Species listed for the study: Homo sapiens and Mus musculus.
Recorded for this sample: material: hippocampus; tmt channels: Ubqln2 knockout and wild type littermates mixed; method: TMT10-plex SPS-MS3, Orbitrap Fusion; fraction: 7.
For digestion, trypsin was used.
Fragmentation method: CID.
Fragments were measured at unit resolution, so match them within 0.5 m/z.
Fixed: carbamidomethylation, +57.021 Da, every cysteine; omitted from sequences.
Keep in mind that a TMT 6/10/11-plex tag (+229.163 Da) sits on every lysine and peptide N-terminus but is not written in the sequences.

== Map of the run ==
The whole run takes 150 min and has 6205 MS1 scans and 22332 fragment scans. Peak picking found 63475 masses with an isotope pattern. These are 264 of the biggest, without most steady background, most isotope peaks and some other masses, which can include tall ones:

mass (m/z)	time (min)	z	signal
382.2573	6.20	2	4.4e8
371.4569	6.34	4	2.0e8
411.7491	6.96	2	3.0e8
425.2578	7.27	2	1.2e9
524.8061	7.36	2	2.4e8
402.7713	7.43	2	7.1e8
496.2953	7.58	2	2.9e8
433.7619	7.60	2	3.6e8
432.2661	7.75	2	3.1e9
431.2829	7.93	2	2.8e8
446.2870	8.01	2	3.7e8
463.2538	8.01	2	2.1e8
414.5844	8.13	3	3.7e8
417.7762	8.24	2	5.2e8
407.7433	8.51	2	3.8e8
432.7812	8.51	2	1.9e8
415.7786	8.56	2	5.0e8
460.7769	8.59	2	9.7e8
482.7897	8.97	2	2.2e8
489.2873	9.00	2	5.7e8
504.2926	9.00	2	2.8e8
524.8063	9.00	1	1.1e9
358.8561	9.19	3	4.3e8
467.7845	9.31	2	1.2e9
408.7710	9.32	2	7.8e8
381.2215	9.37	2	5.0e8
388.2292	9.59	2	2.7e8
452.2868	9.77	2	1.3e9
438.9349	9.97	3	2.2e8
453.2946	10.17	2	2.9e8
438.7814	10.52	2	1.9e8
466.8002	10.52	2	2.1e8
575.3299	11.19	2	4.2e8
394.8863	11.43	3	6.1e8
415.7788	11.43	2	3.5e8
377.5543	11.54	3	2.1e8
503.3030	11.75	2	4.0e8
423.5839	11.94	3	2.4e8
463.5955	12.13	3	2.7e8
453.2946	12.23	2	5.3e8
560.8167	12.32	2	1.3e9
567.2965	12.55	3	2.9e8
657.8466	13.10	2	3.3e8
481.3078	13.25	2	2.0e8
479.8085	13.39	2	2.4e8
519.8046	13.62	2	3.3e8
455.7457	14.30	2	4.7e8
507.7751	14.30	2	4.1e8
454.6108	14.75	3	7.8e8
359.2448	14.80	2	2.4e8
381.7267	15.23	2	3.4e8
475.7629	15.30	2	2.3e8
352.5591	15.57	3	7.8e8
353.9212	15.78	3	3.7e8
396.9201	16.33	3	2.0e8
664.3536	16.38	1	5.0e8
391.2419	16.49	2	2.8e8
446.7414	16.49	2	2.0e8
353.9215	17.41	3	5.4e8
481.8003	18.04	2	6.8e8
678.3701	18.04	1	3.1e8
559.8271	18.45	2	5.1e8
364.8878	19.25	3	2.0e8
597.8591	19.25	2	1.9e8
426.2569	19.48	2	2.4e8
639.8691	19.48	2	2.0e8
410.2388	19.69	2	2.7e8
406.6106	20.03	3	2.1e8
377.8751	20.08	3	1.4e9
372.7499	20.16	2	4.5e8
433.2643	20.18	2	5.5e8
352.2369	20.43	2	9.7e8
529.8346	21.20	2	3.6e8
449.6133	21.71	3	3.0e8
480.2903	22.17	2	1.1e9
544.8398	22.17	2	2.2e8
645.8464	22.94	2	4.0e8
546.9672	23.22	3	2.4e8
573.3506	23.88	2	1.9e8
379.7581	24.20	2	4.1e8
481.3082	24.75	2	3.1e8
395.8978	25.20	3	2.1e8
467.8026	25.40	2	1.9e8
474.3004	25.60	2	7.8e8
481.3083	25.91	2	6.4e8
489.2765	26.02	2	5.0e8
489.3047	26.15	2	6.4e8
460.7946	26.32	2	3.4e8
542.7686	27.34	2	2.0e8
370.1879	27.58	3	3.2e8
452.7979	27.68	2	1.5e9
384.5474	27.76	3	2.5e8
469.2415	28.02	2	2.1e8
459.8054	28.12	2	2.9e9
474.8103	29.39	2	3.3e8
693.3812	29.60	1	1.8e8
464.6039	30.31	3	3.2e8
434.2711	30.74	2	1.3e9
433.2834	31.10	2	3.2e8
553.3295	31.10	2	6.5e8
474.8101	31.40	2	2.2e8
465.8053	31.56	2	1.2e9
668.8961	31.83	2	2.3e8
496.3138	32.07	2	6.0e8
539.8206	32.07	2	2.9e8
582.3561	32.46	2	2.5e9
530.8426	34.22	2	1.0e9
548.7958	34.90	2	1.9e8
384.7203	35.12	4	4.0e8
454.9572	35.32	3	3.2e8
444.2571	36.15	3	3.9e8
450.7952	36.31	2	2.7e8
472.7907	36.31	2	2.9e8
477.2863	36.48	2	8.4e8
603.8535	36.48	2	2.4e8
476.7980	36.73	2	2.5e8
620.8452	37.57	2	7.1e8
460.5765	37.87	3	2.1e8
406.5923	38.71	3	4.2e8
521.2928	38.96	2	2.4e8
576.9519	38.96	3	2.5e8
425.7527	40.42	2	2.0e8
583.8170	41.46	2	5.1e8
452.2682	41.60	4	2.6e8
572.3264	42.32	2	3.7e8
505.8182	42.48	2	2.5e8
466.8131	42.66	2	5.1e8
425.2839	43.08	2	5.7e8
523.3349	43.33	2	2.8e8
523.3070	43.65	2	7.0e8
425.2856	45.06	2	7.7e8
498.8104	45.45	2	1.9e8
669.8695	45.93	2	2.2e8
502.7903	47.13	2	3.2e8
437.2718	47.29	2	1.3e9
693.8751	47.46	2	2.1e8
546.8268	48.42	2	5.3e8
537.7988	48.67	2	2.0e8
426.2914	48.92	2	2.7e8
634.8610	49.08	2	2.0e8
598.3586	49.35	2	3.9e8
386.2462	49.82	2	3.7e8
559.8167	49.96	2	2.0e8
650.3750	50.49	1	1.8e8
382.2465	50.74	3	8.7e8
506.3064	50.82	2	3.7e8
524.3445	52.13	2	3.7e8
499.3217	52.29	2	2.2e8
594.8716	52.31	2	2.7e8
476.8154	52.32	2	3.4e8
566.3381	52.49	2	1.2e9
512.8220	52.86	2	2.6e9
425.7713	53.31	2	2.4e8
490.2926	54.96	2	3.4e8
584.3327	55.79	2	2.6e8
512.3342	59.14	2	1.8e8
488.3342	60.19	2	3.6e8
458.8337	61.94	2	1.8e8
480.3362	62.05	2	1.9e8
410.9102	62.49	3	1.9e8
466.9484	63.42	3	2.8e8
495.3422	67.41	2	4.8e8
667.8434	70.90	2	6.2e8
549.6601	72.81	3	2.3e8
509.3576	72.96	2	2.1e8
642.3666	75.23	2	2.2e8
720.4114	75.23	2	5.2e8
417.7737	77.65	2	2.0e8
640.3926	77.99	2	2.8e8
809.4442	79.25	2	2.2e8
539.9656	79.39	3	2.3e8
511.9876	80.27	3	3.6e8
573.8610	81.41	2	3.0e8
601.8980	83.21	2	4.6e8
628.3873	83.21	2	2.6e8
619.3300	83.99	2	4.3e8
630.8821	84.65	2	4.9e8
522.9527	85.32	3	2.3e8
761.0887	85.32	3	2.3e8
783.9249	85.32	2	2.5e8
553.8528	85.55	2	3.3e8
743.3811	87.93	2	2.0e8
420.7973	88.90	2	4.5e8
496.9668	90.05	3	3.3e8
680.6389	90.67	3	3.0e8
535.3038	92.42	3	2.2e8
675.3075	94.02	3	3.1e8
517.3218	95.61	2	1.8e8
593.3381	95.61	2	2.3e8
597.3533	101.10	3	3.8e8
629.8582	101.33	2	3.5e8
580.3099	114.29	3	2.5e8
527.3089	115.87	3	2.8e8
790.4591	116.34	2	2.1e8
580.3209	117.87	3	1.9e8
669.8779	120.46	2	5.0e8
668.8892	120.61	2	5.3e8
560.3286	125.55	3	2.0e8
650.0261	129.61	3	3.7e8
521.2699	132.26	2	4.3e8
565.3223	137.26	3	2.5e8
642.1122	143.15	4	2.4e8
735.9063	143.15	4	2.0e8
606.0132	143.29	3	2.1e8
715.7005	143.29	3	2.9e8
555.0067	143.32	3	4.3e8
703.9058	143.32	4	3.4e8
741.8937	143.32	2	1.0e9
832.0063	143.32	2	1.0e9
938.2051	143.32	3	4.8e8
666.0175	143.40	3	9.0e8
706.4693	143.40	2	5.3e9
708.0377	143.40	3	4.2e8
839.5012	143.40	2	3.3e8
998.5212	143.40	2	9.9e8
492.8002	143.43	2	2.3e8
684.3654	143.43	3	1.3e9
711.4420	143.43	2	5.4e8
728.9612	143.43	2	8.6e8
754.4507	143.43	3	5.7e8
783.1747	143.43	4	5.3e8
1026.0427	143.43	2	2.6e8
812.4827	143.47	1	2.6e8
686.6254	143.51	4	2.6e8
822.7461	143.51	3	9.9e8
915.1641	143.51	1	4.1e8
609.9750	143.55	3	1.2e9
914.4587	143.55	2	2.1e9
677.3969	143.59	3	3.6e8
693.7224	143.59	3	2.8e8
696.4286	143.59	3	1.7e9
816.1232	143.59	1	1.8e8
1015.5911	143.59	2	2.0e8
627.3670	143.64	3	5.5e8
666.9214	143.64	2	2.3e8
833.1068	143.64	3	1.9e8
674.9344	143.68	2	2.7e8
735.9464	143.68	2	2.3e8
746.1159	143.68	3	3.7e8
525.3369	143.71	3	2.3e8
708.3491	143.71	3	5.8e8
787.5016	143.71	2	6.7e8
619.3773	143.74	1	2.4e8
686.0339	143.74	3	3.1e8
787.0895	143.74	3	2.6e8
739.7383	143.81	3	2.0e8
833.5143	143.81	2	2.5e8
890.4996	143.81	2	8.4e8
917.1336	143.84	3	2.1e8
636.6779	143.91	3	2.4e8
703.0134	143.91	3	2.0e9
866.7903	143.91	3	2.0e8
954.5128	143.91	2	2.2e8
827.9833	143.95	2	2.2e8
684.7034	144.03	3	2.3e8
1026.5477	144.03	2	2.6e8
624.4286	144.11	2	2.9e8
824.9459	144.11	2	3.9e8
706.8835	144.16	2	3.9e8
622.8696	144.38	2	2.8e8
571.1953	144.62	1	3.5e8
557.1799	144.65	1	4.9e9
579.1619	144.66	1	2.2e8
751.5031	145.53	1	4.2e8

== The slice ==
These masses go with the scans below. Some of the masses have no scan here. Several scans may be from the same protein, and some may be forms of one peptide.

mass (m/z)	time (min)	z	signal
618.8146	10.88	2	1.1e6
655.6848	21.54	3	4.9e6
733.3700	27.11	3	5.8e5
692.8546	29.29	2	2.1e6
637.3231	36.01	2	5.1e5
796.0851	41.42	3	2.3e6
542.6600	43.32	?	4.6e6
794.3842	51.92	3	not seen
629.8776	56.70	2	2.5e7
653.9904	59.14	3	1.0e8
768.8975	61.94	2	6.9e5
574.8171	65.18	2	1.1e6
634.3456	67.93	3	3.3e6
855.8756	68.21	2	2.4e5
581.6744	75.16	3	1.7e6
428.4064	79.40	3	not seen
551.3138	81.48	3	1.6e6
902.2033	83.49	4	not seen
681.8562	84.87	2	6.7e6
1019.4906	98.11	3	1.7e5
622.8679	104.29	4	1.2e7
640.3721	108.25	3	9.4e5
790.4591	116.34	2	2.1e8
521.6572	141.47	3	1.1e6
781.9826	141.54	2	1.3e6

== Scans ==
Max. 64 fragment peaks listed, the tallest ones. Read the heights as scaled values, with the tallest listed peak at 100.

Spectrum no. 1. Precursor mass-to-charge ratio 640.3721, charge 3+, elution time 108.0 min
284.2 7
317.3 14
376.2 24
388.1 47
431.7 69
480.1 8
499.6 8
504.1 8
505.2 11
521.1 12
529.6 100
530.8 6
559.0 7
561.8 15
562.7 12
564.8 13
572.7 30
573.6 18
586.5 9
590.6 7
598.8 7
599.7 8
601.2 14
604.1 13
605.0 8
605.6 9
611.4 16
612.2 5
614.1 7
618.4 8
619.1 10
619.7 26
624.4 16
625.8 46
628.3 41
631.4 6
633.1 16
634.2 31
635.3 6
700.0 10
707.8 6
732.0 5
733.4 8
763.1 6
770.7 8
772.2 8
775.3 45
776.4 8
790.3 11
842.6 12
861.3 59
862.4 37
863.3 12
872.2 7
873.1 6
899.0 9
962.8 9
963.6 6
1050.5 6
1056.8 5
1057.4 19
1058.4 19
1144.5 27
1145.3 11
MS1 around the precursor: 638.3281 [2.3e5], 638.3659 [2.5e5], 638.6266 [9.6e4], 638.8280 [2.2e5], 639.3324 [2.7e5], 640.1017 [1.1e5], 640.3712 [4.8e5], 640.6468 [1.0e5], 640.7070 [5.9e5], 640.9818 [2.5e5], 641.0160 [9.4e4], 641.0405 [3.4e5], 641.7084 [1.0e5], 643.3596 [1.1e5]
First choice: YLLGNAPVSPSSQK
Estimated confidence: confident
Other contenders: none in contention
Annotated peaks: y1+ 376.2; y2+ 504.1; y5+ 775.3; y5++ 388.1; y6+ 862.4; y6++ 431.7; y8+ 1058.4; b5+ 790.3; b6+ 861.3; b7++ 480.1; b8+ 1057.4; b9+ 1144.5; b9++ 572.7; b3-H2O+ 601.2; y8++ or b8++ 529.6; p-H2O+++ 634.2; y5+ iso1 776.4; y6+ iso1 863.3; b9+ iso1 1145.3

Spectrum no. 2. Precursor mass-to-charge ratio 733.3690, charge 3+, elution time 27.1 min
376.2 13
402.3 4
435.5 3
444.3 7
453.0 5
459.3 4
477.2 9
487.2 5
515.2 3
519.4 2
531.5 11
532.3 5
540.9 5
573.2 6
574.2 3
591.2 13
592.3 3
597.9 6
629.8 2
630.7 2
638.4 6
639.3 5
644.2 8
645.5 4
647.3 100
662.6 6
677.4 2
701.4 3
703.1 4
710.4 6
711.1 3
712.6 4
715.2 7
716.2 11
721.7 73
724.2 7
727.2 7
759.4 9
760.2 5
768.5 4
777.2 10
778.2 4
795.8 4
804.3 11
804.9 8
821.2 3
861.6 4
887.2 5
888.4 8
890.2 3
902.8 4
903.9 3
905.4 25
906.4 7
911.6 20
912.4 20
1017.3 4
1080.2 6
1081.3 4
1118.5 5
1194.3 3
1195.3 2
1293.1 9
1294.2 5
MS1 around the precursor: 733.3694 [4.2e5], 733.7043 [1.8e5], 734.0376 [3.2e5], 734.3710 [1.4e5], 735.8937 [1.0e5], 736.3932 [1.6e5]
First choice: SSDGASSSTANVQDANTK
Estimated confidence: confident
Other contenders: none in contention
Annotated peaks: y1+ 376.2; y2+ 477.2; y3+ 591.2; y5+ 777.2; y6+ 905.4; y8+ 1118.5; b7+ 821.2; b11+ 1194.3; b15++ 804.3; b17++ 912.4; y2-H2O+ 459.3; y3-H2O+ 573.2; y4-H2O+ 644.2; y5-H2O+ 759.4; y6-NH3+ 888.4; b6-H2O+ 716.2; b10-H2O++ 531.5; b12++ or b5+ 647.3; y3+ iso1 592.3; y5+ iso1 778.2; y6+ iso1 906.4; b11+ iso1 1195.3

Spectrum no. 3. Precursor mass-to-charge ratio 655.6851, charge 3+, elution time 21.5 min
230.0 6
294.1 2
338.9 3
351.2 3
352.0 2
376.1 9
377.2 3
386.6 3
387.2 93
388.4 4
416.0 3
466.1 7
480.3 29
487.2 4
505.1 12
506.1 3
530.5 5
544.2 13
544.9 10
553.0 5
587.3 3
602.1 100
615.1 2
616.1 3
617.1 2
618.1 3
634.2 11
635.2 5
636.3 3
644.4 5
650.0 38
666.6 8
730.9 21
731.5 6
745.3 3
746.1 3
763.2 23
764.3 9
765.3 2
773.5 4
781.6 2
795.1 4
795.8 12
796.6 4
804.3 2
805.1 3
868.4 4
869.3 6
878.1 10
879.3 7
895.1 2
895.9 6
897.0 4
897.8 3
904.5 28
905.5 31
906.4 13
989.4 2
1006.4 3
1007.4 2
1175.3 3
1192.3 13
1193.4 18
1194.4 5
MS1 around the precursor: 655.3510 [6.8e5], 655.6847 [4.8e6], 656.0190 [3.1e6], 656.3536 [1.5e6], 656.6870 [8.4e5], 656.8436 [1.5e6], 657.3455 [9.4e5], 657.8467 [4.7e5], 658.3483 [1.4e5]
First choice: KADGEQDEEEK
Estimated confidence: confident
Other contenders: none in contention
Annotated peaks: y1+ 376.1; y2+ 505.1; y3+ 634.2; y4+ 763.2; y5+ 878.1; y6+ 1006.4; y8+ 1192.3; b1+ 587.3; b3+ 773.5; b3++ 387.2; b5++ 480.3; b6++ 544.2; b7++ 602.1; b8++ 666.6; b9++ 730.9; b10++ 795.8; y2-H2O+ 487.2; y3-H2O+ 616.1; y1+ iso1 377.2; y2+ iso1 506.1; y3+ iso1 635.2; y4+ iso1 764.3; y5+ iso1 879.3; y6+ iso1 1007.4

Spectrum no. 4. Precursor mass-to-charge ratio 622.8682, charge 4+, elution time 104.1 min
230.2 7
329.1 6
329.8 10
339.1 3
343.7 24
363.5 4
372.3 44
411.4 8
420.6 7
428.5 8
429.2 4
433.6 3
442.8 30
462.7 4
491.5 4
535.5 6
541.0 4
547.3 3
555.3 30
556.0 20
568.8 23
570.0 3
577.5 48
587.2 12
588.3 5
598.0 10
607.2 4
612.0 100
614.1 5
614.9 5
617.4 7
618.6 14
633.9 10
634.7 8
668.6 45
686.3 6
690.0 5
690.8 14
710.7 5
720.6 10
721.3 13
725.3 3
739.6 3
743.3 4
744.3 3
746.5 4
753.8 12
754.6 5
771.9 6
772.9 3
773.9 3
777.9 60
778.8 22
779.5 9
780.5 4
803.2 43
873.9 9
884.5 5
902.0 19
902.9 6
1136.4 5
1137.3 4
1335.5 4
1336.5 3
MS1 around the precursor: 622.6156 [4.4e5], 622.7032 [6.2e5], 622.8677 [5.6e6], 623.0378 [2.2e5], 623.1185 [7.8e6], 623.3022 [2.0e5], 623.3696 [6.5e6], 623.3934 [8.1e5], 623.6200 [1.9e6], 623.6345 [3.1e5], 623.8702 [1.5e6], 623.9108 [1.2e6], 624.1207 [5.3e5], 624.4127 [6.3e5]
First choice: VKPTPQLLPPTDRPMSPR
Estimated confidence: confident
Other contenders: none in contention
Annotated peaks: y5+ 587.2; y6+ 743.3; y6++ 372.3; y10++ 577.5; y11++ 633.9; y12++ 690.8; y14++ 803.2; y16++ 902.0; b1+ 329.1; b2+ 686.3; b2++ 343.7; b4+ 884.5; b4++ 442.8; b5++ 491.5; b6++ 555.3; b7++ 612.0; b12++ 873.9; y10-NH3++ or y10-H2O++ 568.8; b8++ or b2-H2O+ 668.6; p-H2O++++ 618.6; y5+ iso1 588.3

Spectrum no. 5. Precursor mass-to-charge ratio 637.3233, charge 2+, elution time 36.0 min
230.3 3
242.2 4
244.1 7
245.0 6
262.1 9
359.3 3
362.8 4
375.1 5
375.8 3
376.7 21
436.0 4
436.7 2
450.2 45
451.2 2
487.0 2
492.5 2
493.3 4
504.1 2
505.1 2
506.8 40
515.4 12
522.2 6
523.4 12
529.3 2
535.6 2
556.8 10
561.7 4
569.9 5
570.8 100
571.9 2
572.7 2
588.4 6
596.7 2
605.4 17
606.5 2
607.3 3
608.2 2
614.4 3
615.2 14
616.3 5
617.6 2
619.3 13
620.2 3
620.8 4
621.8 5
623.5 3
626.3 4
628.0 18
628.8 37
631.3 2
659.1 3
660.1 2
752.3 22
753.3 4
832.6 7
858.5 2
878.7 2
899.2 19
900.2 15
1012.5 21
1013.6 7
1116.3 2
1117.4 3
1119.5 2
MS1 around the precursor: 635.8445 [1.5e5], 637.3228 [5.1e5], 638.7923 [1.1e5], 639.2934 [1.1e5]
First choice: EQQHFLQD
Estimated confidence: confident
Other contenders: none in contention
Annotated peaks: y2+ 262.1; y3+ 375.1; y4+ 522.2; b3+ 615.2; b4+ 752.3; b4++ 376.7; b5++ 450.2; b6+ 1012.5; b6++ 506.8; b7++ 570.8; y2-H2O+ 244.1; y4-H2O+ 504.1; y4-NH3+ 505.1; p-H2O++ 628.8; b3+ iso1 616.3; b4+ iso1 753.3; b6+ iso1 1013.6

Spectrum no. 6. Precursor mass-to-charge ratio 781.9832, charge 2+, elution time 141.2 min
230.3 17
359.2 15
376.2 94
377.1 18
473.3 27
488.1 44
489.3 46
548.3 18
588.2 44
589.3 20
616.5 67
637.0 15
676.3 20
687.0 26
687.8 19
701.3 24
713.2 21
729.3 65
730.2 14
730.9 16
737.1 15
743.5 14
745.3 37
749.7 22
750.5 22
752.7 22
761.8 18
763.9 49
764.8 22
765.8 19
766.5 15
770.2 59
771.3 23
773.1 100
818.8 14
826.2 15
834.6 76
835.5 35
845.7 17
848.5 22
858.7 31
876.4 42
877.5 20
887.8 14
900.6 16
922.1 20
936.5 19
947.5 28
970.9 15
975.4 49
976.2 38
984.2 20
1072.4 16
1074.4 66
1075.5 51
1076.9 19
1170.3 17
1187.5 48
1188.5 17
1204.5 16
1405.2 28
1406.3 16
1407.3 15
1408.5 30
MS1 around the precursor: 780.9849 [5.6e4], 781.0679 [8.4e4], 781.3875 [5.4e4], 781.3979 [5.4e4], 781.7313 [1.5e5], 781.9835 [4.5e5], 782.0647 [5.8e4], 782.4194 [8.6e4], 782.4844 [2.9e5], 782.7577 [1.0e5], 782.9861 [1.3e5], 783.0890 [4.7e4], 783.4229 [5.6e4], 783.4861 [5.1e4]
First choice: EEQIFVVIK
Estimated confidence: confident
Other contenders: none in contention
Annotated peaks: y1+ 376.2; y2+ 489.3; y5+ 834.6; y6+ 947.5; y8+ 1204.5; b1+ 359.2; b2+ 488.1; b3+ 616.5; b4+ 729.3; b5+ 876.4; b6+ 975.4; b7+ 1074.4; b8+ 1187.5; y3+ or a3+ 588.2; p-H2O++ 773.1; y1+ iso1 377.1; b4+ iso1 730.2; y5+ iso1 835.5; b5+ iso1 877.5; b6+ iso1 976.2; b8+ iso1 1188.5

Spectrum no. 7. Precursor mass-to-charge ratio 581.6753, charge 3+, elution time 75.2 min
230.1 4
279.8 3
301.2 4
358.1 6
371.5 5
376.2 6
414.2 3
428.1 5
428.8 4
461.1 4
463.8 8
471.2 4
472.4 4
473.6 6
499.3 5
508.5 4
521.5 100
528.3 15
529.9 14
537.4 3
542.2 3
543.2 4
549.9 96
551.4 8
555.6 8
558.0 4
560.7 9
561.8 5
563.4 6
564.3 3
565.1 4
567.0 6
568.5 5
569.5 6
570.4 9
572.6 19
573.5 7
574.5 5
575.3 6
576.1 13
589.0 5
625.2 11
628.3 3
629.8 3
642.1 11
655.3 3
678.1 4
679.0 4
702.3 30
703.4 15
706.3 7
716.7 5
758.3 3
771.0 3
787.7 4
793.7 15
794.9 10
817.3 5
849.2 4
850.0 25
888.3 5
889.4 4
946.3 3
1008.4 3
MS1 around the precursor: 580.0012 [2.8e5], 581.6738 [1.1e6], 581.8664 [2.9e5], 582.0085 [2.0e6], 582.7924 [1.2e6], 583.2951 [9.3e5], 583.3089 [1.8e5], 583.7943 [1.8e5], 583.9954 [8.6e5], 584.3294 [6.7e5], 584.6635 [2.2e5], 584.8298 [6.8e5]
First choice: GR[Dimethyl]SALLADIQQGTR
Estimated confidence: leaning
Other contenders: none in contention
Annotated peaks: y6+ 702.3; y7+ 817.3; y8+ 888.3; b2+ 471.2; b7++ 463.8; b8++ 521.5; b10++ 642.1; y6+ iso1 703.4

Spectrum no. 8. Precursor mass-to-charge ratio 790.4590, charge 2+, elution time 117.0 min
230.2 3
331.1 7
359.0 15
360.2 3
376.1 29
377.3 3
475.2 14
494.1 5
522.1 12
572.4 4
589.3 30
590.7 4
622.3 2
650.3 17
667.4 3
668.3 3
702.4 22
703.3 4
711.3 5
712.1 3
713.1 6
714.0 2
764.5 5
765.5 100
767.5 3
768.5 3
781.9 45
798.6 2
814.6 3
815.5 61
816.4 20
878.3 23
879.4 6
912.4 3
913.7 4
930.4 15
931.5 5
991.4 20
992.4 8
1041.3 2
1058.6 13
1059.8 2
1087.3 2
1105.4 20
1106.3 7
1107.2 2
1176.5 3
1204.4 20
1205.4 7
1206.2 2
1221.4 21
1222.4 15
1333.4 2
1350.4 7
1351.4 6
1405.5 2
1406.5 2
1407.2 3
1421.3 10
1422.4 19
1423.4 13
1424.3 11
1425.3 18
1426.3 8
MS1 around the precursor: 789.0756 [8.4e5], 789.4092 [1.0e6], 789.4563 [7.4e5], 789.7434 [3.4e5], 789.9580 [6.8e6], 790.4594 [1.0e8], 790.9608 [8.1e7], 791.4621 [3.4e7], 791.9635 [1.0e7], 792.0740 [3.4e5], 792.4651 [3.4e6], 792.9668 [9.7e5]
First choice: EYQDLLNVK
Estimated confidence: confident
Other contenders: none in contention
Annotated peaks: y1+ 376.1; y2+ 475.2; y3+ 589.3; y4+ 702.4; y5+ 815.5; y6+ 930.4; y7+ 1058.6; y8+ 1221.4; b1+ 359.0; b2+ 522.1; b3+ 650.3; b4+ 765.5; b5+ 878.3; b6+ 991.4; b7+ 1105.4; b8+ 1204.4; y6-H2O+ 912.4; a1+ 331.1; a2+ 494.1; a3+ 622.3; a8+ 1176.5; b1+ iso1 360.2; y4+ iso1 703.3; y5+ iso1 816.4; b5+ iso1 879.4; y6+ iso1 931.5; b6+ iso1 992.4; b7+ iso1 1106.3; b8+ iso1 1205.4; y8+ iso1 1222.4

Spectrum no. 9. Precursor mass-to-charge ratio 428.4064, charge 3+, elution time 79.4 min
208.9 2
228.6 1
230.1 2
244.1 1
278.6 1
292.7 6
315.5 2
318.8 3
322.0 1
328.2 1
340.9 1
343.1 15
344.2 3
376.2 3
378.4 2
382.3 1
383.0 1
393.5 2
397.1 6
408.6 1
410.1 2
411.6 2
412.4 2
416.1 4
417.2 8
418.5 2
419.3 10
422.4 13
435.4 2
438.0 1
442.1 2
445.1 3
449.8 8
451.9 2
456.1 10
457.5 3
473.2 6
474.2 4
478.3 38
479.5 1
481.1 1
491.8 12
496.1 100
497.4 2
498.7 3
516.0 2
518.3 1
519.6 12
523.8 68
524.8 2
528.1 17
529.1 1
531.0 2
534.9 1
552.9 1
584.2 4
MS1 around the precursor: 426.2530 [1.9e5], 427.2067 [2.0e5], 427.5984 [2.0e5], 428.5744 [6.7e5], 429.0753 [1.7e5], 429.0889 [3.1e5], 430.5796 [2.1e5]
First choice: unknown

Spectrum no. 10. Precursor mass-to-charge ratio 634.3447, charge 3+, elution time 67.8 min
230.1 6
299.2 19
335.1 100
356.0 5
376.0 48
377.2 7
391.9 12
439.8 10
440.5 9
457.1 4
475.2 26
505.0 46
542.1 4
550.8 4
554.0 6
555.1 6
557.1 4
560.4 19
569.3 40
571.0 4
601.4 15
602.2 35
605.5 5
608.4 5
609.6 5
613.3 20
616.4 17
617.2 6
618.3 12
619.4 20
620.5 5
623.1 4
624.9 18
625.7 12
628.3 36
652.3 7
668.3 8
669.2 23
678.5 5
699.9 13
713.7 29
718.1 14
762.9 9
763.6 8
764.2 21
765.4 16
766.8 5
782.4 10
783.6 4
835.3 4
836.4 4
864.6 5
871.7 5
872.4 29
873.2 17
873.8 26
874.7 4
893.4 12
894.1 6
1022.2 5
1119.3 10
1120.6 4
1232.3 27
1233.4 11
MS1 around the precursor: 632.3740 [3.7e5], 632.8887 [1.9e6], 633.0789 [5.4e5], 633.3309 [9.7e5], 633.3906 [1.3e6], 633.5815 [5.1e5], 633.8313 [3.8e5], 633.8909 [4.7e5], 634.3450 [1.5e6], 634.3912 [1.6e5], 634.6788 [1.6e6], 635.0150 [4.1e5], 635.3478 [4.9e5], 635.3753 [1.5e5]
First choice: RAPDLPEEECVK
Estimated confidence: confident
Other contenders: none in contention
Annotated peaks: y1+ 376.0; y2+ 475.2; y4+ 764.2; y5+ 893.4; y6+ 1022.2; y7+ 1119.3; b2+ 457.1; b4+ 669.2; b4++ 335.1; b5+ 782.4; b5++ 391.9; b6++ 440.5; b7++ 505.0; b8++ 569.3; y7++ or b8-H2O++ 560.4; b10++ or y10-H2O++ 713.7; p-H2O+++ 628.3; y1+ iso1 377.2

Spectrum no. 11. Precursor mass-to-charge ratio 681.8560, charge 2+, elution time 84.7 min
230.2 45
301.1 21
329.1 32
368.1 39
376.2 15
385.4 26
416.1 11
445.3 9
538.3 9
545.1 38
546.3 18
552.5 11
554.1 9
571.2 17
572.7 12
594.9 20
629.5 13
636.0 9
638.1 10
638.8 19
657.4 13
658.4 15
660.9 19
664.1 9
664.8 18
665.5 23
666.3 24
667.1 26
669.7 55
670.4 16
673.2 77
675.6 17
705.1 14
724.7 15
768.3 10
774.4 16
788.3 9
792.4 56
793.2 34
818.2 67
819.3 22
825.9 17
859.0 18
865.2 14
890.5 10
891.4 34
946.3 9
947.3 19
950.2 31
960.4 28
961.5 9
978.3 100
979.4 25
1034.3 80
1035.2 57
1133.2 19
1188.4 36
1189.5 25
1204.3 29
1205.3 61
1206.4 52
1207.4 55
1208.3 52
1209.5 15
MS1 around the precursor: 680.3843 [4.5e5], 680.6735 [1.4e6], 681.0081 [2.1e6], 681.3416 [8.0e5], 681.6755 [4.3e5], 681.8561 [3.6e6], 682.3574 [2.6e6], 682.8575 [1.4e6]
First choice: VSECSWPIR
Estimated confidence: confident
Other contenders: none in contention
Annotated peaks: y4+ 571.2; y5+ 658.4; y6+ 818.2; y7+ 947.3; y8+ 1034.3; b1+ 329.1; b2+ 416.1; b3+ 545.1; b4+ 705.1; b5+ 792.4; b6+ 978.3; b8+ 1188.4; y4-NH3+ 554.1; b6-H2O+ 960.4; a1+ 301.1; p-H2O++ 673.2; b5+ iso1 793.2; y6+ iso1 819.3; b6-H2O+ iso1 961.5; b6+ iso1 979.4; y8+ iso1 1035.2; b8+ iso1 1189.5

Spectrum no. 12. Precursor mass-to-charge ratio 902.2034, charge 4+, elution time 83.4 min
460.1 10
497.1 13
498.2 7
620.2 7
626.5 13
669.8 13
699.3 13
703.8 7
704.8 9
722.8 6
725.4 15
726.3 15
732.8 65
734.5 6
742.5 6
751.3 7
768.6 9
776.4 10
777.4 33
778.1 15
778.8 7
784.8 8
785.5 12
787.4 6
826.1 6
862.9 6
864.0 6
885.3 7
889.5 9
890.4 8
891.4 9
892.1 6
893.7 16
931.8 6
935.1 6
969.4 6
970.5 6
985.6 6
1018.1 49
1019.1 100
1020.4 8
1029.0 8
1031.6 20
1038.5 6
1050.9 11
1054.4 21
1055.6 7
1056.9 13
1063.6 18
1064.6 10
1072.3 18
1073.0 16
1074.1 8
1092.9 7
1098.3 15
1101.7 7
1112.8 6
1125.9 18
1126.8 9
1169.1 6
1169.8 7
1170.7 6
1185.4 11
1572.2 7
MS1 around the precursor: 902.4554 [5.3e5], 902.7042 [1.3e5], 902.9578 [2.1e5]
First choice: ETPPAPTSGTTSGSAPASGATSGPAPTSGVGSGVGPAPR
Estimated confidence: fairly confident
Other contenders: none in contention
Annotated peaks: y5+ 497.1; y16++ 703.8; y17++ 732.8; y24++ 1018.1; y27++ 1125.9; y28++ 1169.1; b2+ 460.1; b5+ 725.4; b22++ 1072.3

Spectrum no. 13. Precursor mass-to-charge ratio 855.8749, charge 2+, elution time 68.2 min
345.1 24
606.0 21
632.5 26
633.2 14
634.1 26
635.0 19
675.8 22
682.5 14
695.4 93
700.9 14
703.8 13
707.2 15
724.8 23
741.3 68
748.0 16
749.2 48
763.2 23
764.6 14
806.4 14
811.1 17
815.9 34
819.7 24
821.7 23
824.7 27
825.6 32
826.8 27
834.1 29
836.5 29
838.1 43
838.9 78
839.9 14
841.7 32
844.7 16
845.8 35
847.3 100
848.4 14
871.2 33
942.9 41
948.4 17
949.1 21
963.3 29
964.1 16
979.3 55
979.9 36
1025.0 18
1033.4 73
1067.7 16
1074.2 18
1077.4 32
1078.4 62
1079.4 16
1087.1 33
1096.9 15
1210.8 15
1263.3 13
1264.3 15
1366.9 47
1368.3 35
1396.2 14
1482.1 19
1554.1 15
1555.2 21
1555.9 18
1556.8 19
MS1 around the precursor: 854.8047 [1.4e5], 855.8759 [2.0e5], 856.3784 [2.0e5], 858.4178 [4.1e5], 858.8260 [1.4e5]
First choice: unassigned

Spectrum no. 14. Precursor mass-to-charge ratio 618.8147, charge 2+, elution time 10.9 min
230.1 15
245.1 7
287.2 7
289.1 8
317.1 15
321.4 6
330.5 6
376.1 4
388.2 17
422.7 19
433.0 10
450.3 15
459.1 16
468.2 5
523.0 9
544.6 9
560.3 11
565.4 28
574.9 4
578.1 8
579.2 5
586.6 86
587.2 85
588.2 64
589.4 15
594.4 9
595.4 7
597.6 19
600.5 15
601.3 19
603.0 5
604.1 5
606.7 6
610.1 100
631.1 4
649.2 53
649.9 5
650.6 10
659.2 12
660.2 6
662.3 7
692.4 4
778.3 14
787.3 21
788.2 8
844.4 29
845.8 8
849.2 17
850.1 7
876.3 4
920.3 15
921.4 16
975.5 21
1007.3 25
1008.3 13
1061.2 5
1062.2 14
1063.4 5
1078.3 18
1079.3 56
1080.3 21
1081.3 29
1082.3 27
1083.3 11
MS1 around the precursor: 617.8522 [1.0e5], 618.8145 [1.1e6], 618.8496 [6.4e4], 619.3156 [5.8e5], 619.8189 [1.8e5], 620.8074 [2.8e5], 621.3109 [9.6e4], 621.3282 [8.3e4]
First choice: SAAEAQGMSR
Estimated confidence: confident
Other contenders: none in contention
Annotated peaks: y4+ 450.3; y5+ 578.1; y6+ 649.2; y7+ 778.3; y8+ 849.2; y9+ 920.3; b1+ 317.1; b2+ 388.2; b3+ 459.1; b5+ 659.2; b6+ 787.3; b7+ 844.4; b8+ 975.5; y2-NH3+ 245.1; y3-NH3+ 376.1; a1+ 289.1; a4+ 560.3; p-H2O++ 610.1; b5+ iso1 660.2; b6+ iso1 788.2; y8+ iso1 850.1

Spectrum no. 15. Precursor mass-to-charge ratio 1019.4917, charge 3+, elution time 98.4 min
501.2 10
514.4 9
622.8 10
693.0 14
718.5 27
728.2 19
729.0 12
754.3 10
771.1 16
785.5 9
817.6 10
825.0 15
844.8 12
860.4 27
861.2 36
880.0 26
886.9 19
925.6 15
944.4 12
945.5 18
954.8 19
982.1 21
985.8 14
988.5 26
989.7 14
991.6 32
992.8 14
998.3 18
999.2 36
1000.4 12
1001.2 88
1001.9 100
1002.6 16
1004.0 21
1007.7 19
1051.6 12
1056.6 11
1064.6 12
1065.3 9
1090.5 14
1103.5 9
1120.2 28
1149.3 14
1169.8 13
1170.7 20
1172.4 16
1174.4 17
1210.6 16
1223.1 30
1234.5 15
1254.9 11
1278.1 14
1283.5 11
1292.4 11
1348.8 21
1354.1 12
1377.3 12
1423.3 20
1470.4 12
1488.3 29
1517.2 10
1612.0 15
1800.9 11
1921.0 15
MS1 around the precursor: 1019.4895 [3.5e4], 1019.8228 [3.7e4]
First choice: HCAYEHDIQALSTQVQQVQDDGQR via the M+1 peak
Estimated confidence: fairly confident
Other contenders: none in contention
Annotated peaks: y6+ 718.5; y7+ 817.6; y8+ 945.5; y10+ 1172.4; y16+ 1800.9; b6++ 514.4; b10++ 728.2; b15++ 991.6; b17++ 1120.2; b18++ 1169.8; b20+++ 861.2; b21++ 1348.8; b22++ 1377.3; y11-NH3+ 1283.5

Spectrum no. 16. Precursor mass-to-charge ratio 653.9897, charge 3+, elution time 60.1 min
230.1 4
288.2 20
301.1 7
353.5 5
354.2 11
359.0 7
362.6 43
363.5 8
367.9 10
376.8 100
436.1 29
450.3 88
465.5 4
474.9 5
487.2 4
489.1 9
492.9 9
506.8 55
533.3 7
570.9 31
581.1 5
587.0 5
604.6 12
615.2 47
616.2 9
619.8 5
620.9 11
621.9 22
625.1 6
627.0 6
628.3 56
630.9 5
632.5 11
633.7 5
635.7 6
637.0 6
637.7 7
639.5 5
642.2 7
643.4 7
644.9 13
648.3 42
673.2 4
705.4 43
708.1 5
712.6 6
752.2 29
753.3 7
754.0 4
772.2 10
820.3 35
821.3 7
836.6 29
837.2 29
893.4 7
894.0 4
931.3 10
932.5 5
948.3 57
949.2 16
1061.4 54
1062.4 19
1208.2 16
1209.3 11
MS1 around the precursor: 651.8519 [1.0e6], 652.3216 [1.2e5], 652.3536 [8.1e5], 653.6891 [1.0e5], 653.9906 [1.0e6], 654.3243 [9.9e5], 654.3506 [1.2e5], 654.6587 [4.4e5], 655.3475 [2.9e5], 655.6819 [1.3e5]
Compared with scan 5, the neutral mass is about 686.32 Da heavier. Recurring here: that scan's b3+, b4+, b4++, b5++, b6++ and b7++. Moved by the same mass: scan 5's y2+ to 948.3 (y7+ here), y3+ to 1061.4 (y8+ here), y4+ to 1208.2 (y9+ here).
First choice: EQQHFLQDCQELR
Estimated confidence: confident
Other contenders: none in contention
Annotated peaks: y2+ 288.2; y5+ 705.4; y6+ 820.3; y7+ 948.3; y7++ 474.9; y8+ 1061.4; y9+ 1208.2; y9++ 604.6; y10++ 673.2; b1+ 359.0; b2+ 487.2; b3+ 615.2; b4+ 752.2; b4++ 376.8; b5++ 450.3; b6++ 506.8; b7++ 570.9; b8++ 628.3; b10++ 772.2; b11++ 836.6; b12++ 893.4; y7-NH3+ 931.3; p-H2O+++ 648.3; b3+ iso1 616.2; b4+ iso1 753.3; y6+ iso1 821.3; y7-NH3+ iso1 932.5; y7+ iso1 949.2; y8+ iso1 1062.4; y9+ iso1 1209.3

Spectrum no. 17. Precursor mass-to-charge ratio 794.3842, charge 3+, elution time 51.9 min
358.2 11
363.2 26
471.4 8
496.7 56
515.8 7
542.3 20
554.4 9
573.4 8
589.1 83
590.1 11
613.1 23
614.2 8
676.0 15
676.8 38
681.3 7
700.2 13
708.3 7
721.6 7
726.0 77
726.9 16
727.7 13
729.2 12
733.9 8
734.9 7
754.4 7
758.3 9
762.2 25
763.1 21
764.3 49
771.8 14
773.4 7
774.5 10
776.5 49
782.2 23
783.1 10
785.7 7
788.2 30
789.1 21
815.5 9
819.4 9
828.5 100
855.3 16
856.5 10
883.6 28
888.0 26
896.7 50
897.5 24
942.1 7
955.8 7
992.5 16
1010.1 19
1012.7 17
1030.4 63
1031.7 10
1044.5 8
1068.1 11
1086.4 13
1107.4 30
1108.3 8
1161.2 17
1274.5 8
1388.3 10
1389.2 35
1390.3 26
First choice: QLAASSQDMIDHEHPESTR
Estimated confidence: confident
Other contenders: none in contention
Annotated peaks: y3+ 363.2; y5+ 589.1; y6+ 726.0; y7+ 855.3; y8+ 992.5; y8++ 496.7; y9+ 1107.4; y9++ 554.4; y11++ 676.0; y12++ 733.9; y17++ 955.8; y18++ 1012.7; b3+ 542.3; b4+ 613.1; b5+ 700.2; b8+ 1030.4; b8++ 515.8; b9+ 1161.2; b10+ 1274.5; b12++ 764.3; b13++ 828.5; b14++ 896.7; b16++ 1010.1; y6-H2O+ 708.3; b13-H2O++ 819.4; b14-H2O++ 888.0; p-H2O+++ 788.2; y5+ iso1 590.1; b4+ iso1 614.2; y6+ iso1 726.9; y7+ iso1 856.5; y9+ iso1 1108.3

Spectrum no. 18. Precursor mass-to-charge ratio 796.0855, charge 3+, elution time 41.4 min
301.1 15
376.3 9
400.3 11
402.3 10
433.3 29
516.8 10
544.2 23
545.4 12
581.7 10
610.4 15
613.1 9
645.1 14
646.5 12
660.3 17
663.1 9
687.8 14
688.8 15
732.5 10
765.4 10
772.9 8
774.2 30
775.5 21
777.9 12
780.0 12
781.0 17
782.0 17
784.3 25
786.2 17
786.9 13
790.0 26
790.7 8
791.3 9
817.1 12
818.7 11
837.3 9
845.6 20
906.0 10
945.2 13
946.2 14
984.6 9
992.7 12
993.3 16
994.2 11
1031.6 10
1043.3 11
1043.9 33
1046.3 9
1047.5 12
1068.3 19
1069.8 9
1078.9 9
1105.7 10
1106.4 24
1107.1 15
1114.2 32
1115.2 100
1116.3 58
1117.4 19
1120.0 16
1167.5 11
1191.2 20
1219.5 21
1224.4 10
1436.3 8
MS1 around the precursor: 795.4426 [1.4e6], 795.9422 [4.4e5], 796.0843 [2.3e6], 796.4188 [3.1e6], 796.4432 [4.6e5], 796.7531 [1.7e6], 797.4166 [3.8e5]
First choice: no peptide assigned

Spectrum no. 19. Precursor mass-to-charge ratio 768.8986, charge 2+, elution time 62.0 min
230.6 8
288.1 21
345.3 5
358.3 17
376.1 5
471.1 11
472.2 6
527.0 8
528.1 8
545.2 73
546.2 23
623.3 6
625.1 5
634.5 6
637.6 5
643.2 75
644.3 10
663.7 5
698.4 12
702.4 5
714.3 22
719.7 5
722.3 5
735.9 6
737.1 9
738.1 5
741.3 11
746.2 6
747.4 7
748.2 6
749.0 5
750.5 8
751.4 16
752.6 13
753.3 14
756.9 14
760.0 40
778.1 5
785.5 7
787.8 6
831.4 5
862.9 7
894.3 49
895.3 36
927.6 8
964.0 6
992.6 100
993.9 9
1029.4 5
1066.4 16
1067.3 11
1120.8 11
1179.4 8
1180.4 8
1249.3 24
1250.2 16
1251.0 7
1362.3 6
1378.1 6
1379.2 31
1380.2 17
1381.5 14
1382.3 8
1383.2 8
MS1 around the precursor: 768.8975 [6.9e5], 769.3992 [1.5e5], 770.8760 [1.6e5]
First choice: QLGDAYDQEIR
Estimated confidence: confident
Other contenders: none in contention
Annotated peaks: y2+ 288.1; y4+ 545.2; y7+ 894.3; y9+ 1066.4; y10+ 1179.4; b1+ 358.3; b2+ 471.1; b4+ 643.2; b5+ 714.3; b7+ 992.6; b9+ 1249.3; b3+ or y4-NH3+ 528.1; p-H2O++ 760.0; y4+ iso1 546.2; b4+ iso1 644.3; y7+ iso1 895.3; y9+ iso1 1067.3; b9+ iso1 1250.2

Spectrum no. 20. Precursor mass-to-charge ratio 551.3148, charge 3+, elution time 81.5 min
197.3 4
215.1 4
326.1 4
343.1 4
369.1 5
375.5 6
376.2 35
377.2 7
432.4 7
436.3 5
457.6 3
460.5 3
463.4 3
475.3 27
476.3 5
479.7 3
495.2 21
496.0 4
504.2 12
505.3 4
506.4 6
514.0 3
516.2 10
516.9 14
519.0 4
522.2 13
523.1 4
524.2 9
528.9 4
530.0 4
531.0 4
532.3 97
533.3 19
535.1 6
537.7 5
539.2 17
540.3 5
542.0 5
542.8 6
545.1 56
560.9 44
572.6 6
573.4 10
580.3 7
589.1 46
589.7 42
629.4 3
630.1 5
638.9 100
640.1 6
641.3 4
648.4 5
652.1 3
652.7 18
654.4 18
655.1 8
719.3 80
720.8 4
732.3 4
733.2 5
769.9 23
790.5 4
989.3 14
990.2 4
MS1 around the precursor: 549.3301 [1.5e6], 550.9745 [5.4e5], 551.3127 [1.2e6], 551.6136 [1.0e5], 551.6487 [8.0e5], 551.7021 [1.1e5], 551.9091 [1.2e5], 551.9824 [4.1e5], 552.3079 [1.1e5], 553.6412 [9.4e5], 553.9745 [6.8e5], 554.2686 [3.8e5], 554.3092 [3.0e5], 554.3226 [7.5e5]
First choice: DSSSSGLGSIGVK
Estimated confidence: confident
Other contenders: none in contention
Annotated peaks: y1+ 376.2; y2+ 475.3; y3+ 532.3; y9++ 524.2; y12++ 654.4; b9++ 504.2; b10++ 560.9; b11++ 589.1; b12++ 638.9; b9-H2O++ 495.2; p-H2O+++ 545.1; y1+ iso1 377.2; y2+ iso1 476.3; y3+ iso1 533.3

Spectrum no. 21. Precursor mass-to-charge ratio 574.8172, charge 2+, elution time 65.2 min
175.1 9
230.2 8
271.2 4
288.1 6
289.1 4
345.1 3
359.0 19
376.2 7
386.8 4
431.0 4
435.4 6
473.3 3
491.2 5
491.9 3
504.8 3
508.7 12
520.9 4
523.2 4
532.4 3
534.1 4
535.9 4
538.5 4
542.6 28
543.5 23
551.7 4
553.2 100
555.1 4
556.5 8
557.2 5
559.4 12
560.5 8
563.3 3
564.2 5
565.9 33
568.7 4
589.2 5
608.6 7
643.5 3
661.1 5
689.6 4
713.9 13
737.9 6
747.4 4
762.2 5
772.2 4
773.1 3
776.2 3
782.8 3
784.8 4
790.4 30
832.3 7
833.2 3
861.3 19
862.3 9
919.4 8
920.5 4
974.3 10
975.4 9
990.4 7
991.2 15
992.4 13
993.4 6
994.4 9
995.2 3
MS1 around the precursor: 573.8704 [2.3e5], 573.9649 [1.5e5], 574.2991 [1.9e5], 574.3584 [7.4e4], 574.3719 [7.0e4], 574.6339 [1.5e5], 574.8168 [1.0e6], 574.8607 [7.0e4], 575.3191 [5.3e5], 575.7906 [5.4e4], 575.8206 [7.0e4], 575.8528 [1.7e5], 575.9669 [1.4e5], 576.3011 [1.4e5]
First choice: SGWTEALR
Estimated confidence: fairly confident
Other contenders: none in contention
Annotated peaks: y1+ 175.1; y2+ 288.1; y3+ 359.0; y5+ 589.2; y7+ 832.3; b4+ 661.1; b5+ 790.4; b6+ 861.3; b7+ 974.3; b5-H2O+ 772.2; p-H2O++ 565.9; y7+ iso1 833.2; b6+ iso1 862.3

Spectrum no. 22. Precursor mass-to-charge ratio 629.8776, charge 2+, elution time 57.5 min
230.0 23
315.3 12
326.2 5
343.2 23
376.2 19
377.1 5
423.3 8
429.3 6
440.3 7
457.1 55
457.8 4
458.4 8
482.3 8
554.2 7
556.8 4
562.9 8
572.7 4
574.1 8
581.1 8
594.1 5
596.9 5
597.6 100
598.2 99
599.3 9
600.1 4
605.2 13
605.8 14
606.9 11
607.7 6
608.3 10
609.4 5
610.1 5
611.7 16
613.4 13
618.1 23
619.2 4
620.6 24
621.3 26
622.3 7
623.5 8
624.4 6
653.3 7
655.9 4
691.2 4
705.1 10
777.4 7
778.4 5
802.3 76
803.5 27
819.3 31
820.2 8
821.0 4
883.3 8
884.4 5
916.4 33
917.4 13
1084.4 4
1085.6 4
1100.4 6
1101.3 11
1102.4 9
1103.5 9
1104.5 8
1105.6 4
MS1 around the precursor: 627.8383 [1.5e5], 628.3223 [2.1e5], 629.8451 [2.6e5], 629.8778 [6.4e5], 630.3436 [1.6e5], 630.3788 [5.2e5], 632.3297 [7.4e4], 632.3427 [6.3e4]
First choice: LNPPPAPPAR
Estimated confidence: confident
Other contenders: none in contention
Annotated peaks: y6+ 608.3; y7+ 705.1; y8+ 802.3; y9+ 916.4; b2+ 457.1; b3+ 554.2; b6+ 819.3; b9+ 1084.4; a1+ 315.3; a2+ 429.3; b1+ or y3+ 343.2; p-H2O++ 620.6; y6+ iso1 609.4; b6+ iso1 820.2; y9+ iso1 917.4

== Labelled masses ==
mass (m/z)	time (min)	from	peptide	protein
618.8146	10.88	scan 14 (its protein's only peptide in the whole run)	SAAEAQGMSR	Cplx3 (rests on one peptide)
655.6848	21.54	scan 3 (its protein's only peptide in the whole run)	KADGEQDEEEK	Ccar1 (rests on one peptide)
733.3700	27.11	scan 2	SSDGASSSTANVQDANTK	Htatsf1
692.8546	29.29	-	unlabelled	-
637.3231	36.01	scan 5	EQQHFLQD	Sptbn2
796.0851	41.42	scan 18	unlabelled	-
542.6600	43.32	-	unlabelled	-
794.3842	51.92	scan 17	QLAASSQDMIDHEHPESTR	Sptbn2
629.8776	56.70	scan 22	LNPPPAPPAR	Wipf3
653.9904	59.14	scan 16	EQQHFLQDCQELR	Sptbn2
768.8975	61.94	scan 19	QLGDAYDQEIR	Nefm
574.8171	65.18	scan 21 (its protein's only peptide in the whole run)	SGWTEALR	Yrdc (rests on one peptide)
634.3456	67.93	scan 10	RAPDLPEEECVK	Terf2ip
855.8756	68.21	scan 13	unlabelled	-
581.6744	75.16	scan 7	GR[Dimethyl]SALLADIQQGTR (uncertain)	Wipf3, if the peptide is right
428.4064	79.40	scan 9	unlabelled	-
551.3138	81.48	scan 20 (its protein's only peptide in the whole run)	DSSSSGLGSIGVK	Scaf1 (rests on one peptide)
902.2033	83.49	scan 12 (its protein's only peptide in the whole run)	ETPPAPTSGTTSGSAPASGATSGPAPTSGVGSGVGPAPR	Akap17a (rests on one peptide)
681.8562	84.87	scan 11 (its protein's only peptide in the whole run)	VSECSWPIR	Dnajc6 (rests on one peptide)
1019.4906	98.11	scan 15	HCAYEHDIQALSTQVQQVQDDGQR via the M+1 peak	Sptbn2
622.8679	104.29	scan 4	VKPTPQLLPPTDRPMSPR	Caskin1
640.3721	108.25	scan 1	YLLGNAPVSPSSQK	Terf2ip
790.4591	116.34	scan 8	EYQDLLNVK	Nefm (or a close relative)
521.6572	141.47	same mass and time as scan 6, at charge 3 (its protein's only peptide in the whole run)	EEQIFVVIK	BRSK2 (rests on one peptide)
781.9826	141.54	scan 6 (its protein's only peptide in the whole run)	EEQIFVVIK	BRSK2 (rests on one peptide)

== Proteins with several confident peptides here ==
- Scans 1 and 10: 2 peptides of Telomeric repeat-binding factor 2-interacting protein 1 (Terf2ip, Q91VL8). These scans cover residues 192-205 and 226-237 of its 393 residues.
- Scans 5, 15, 16 and 17: 4 peptides of Spectrin beta chain (Sptbn2, Q68FG2). These scans cover residues 1279-1291, 1646-1664 and 1842-1865 of its 2388 residues.
- Scans 8 and 19: 2 peptides of Neurofilament medium polypeptide (Nefm, P08553). These scans cover residues 143-153 and 381-389 of its 848 residues. 1 of the peptides could also come from a close relative.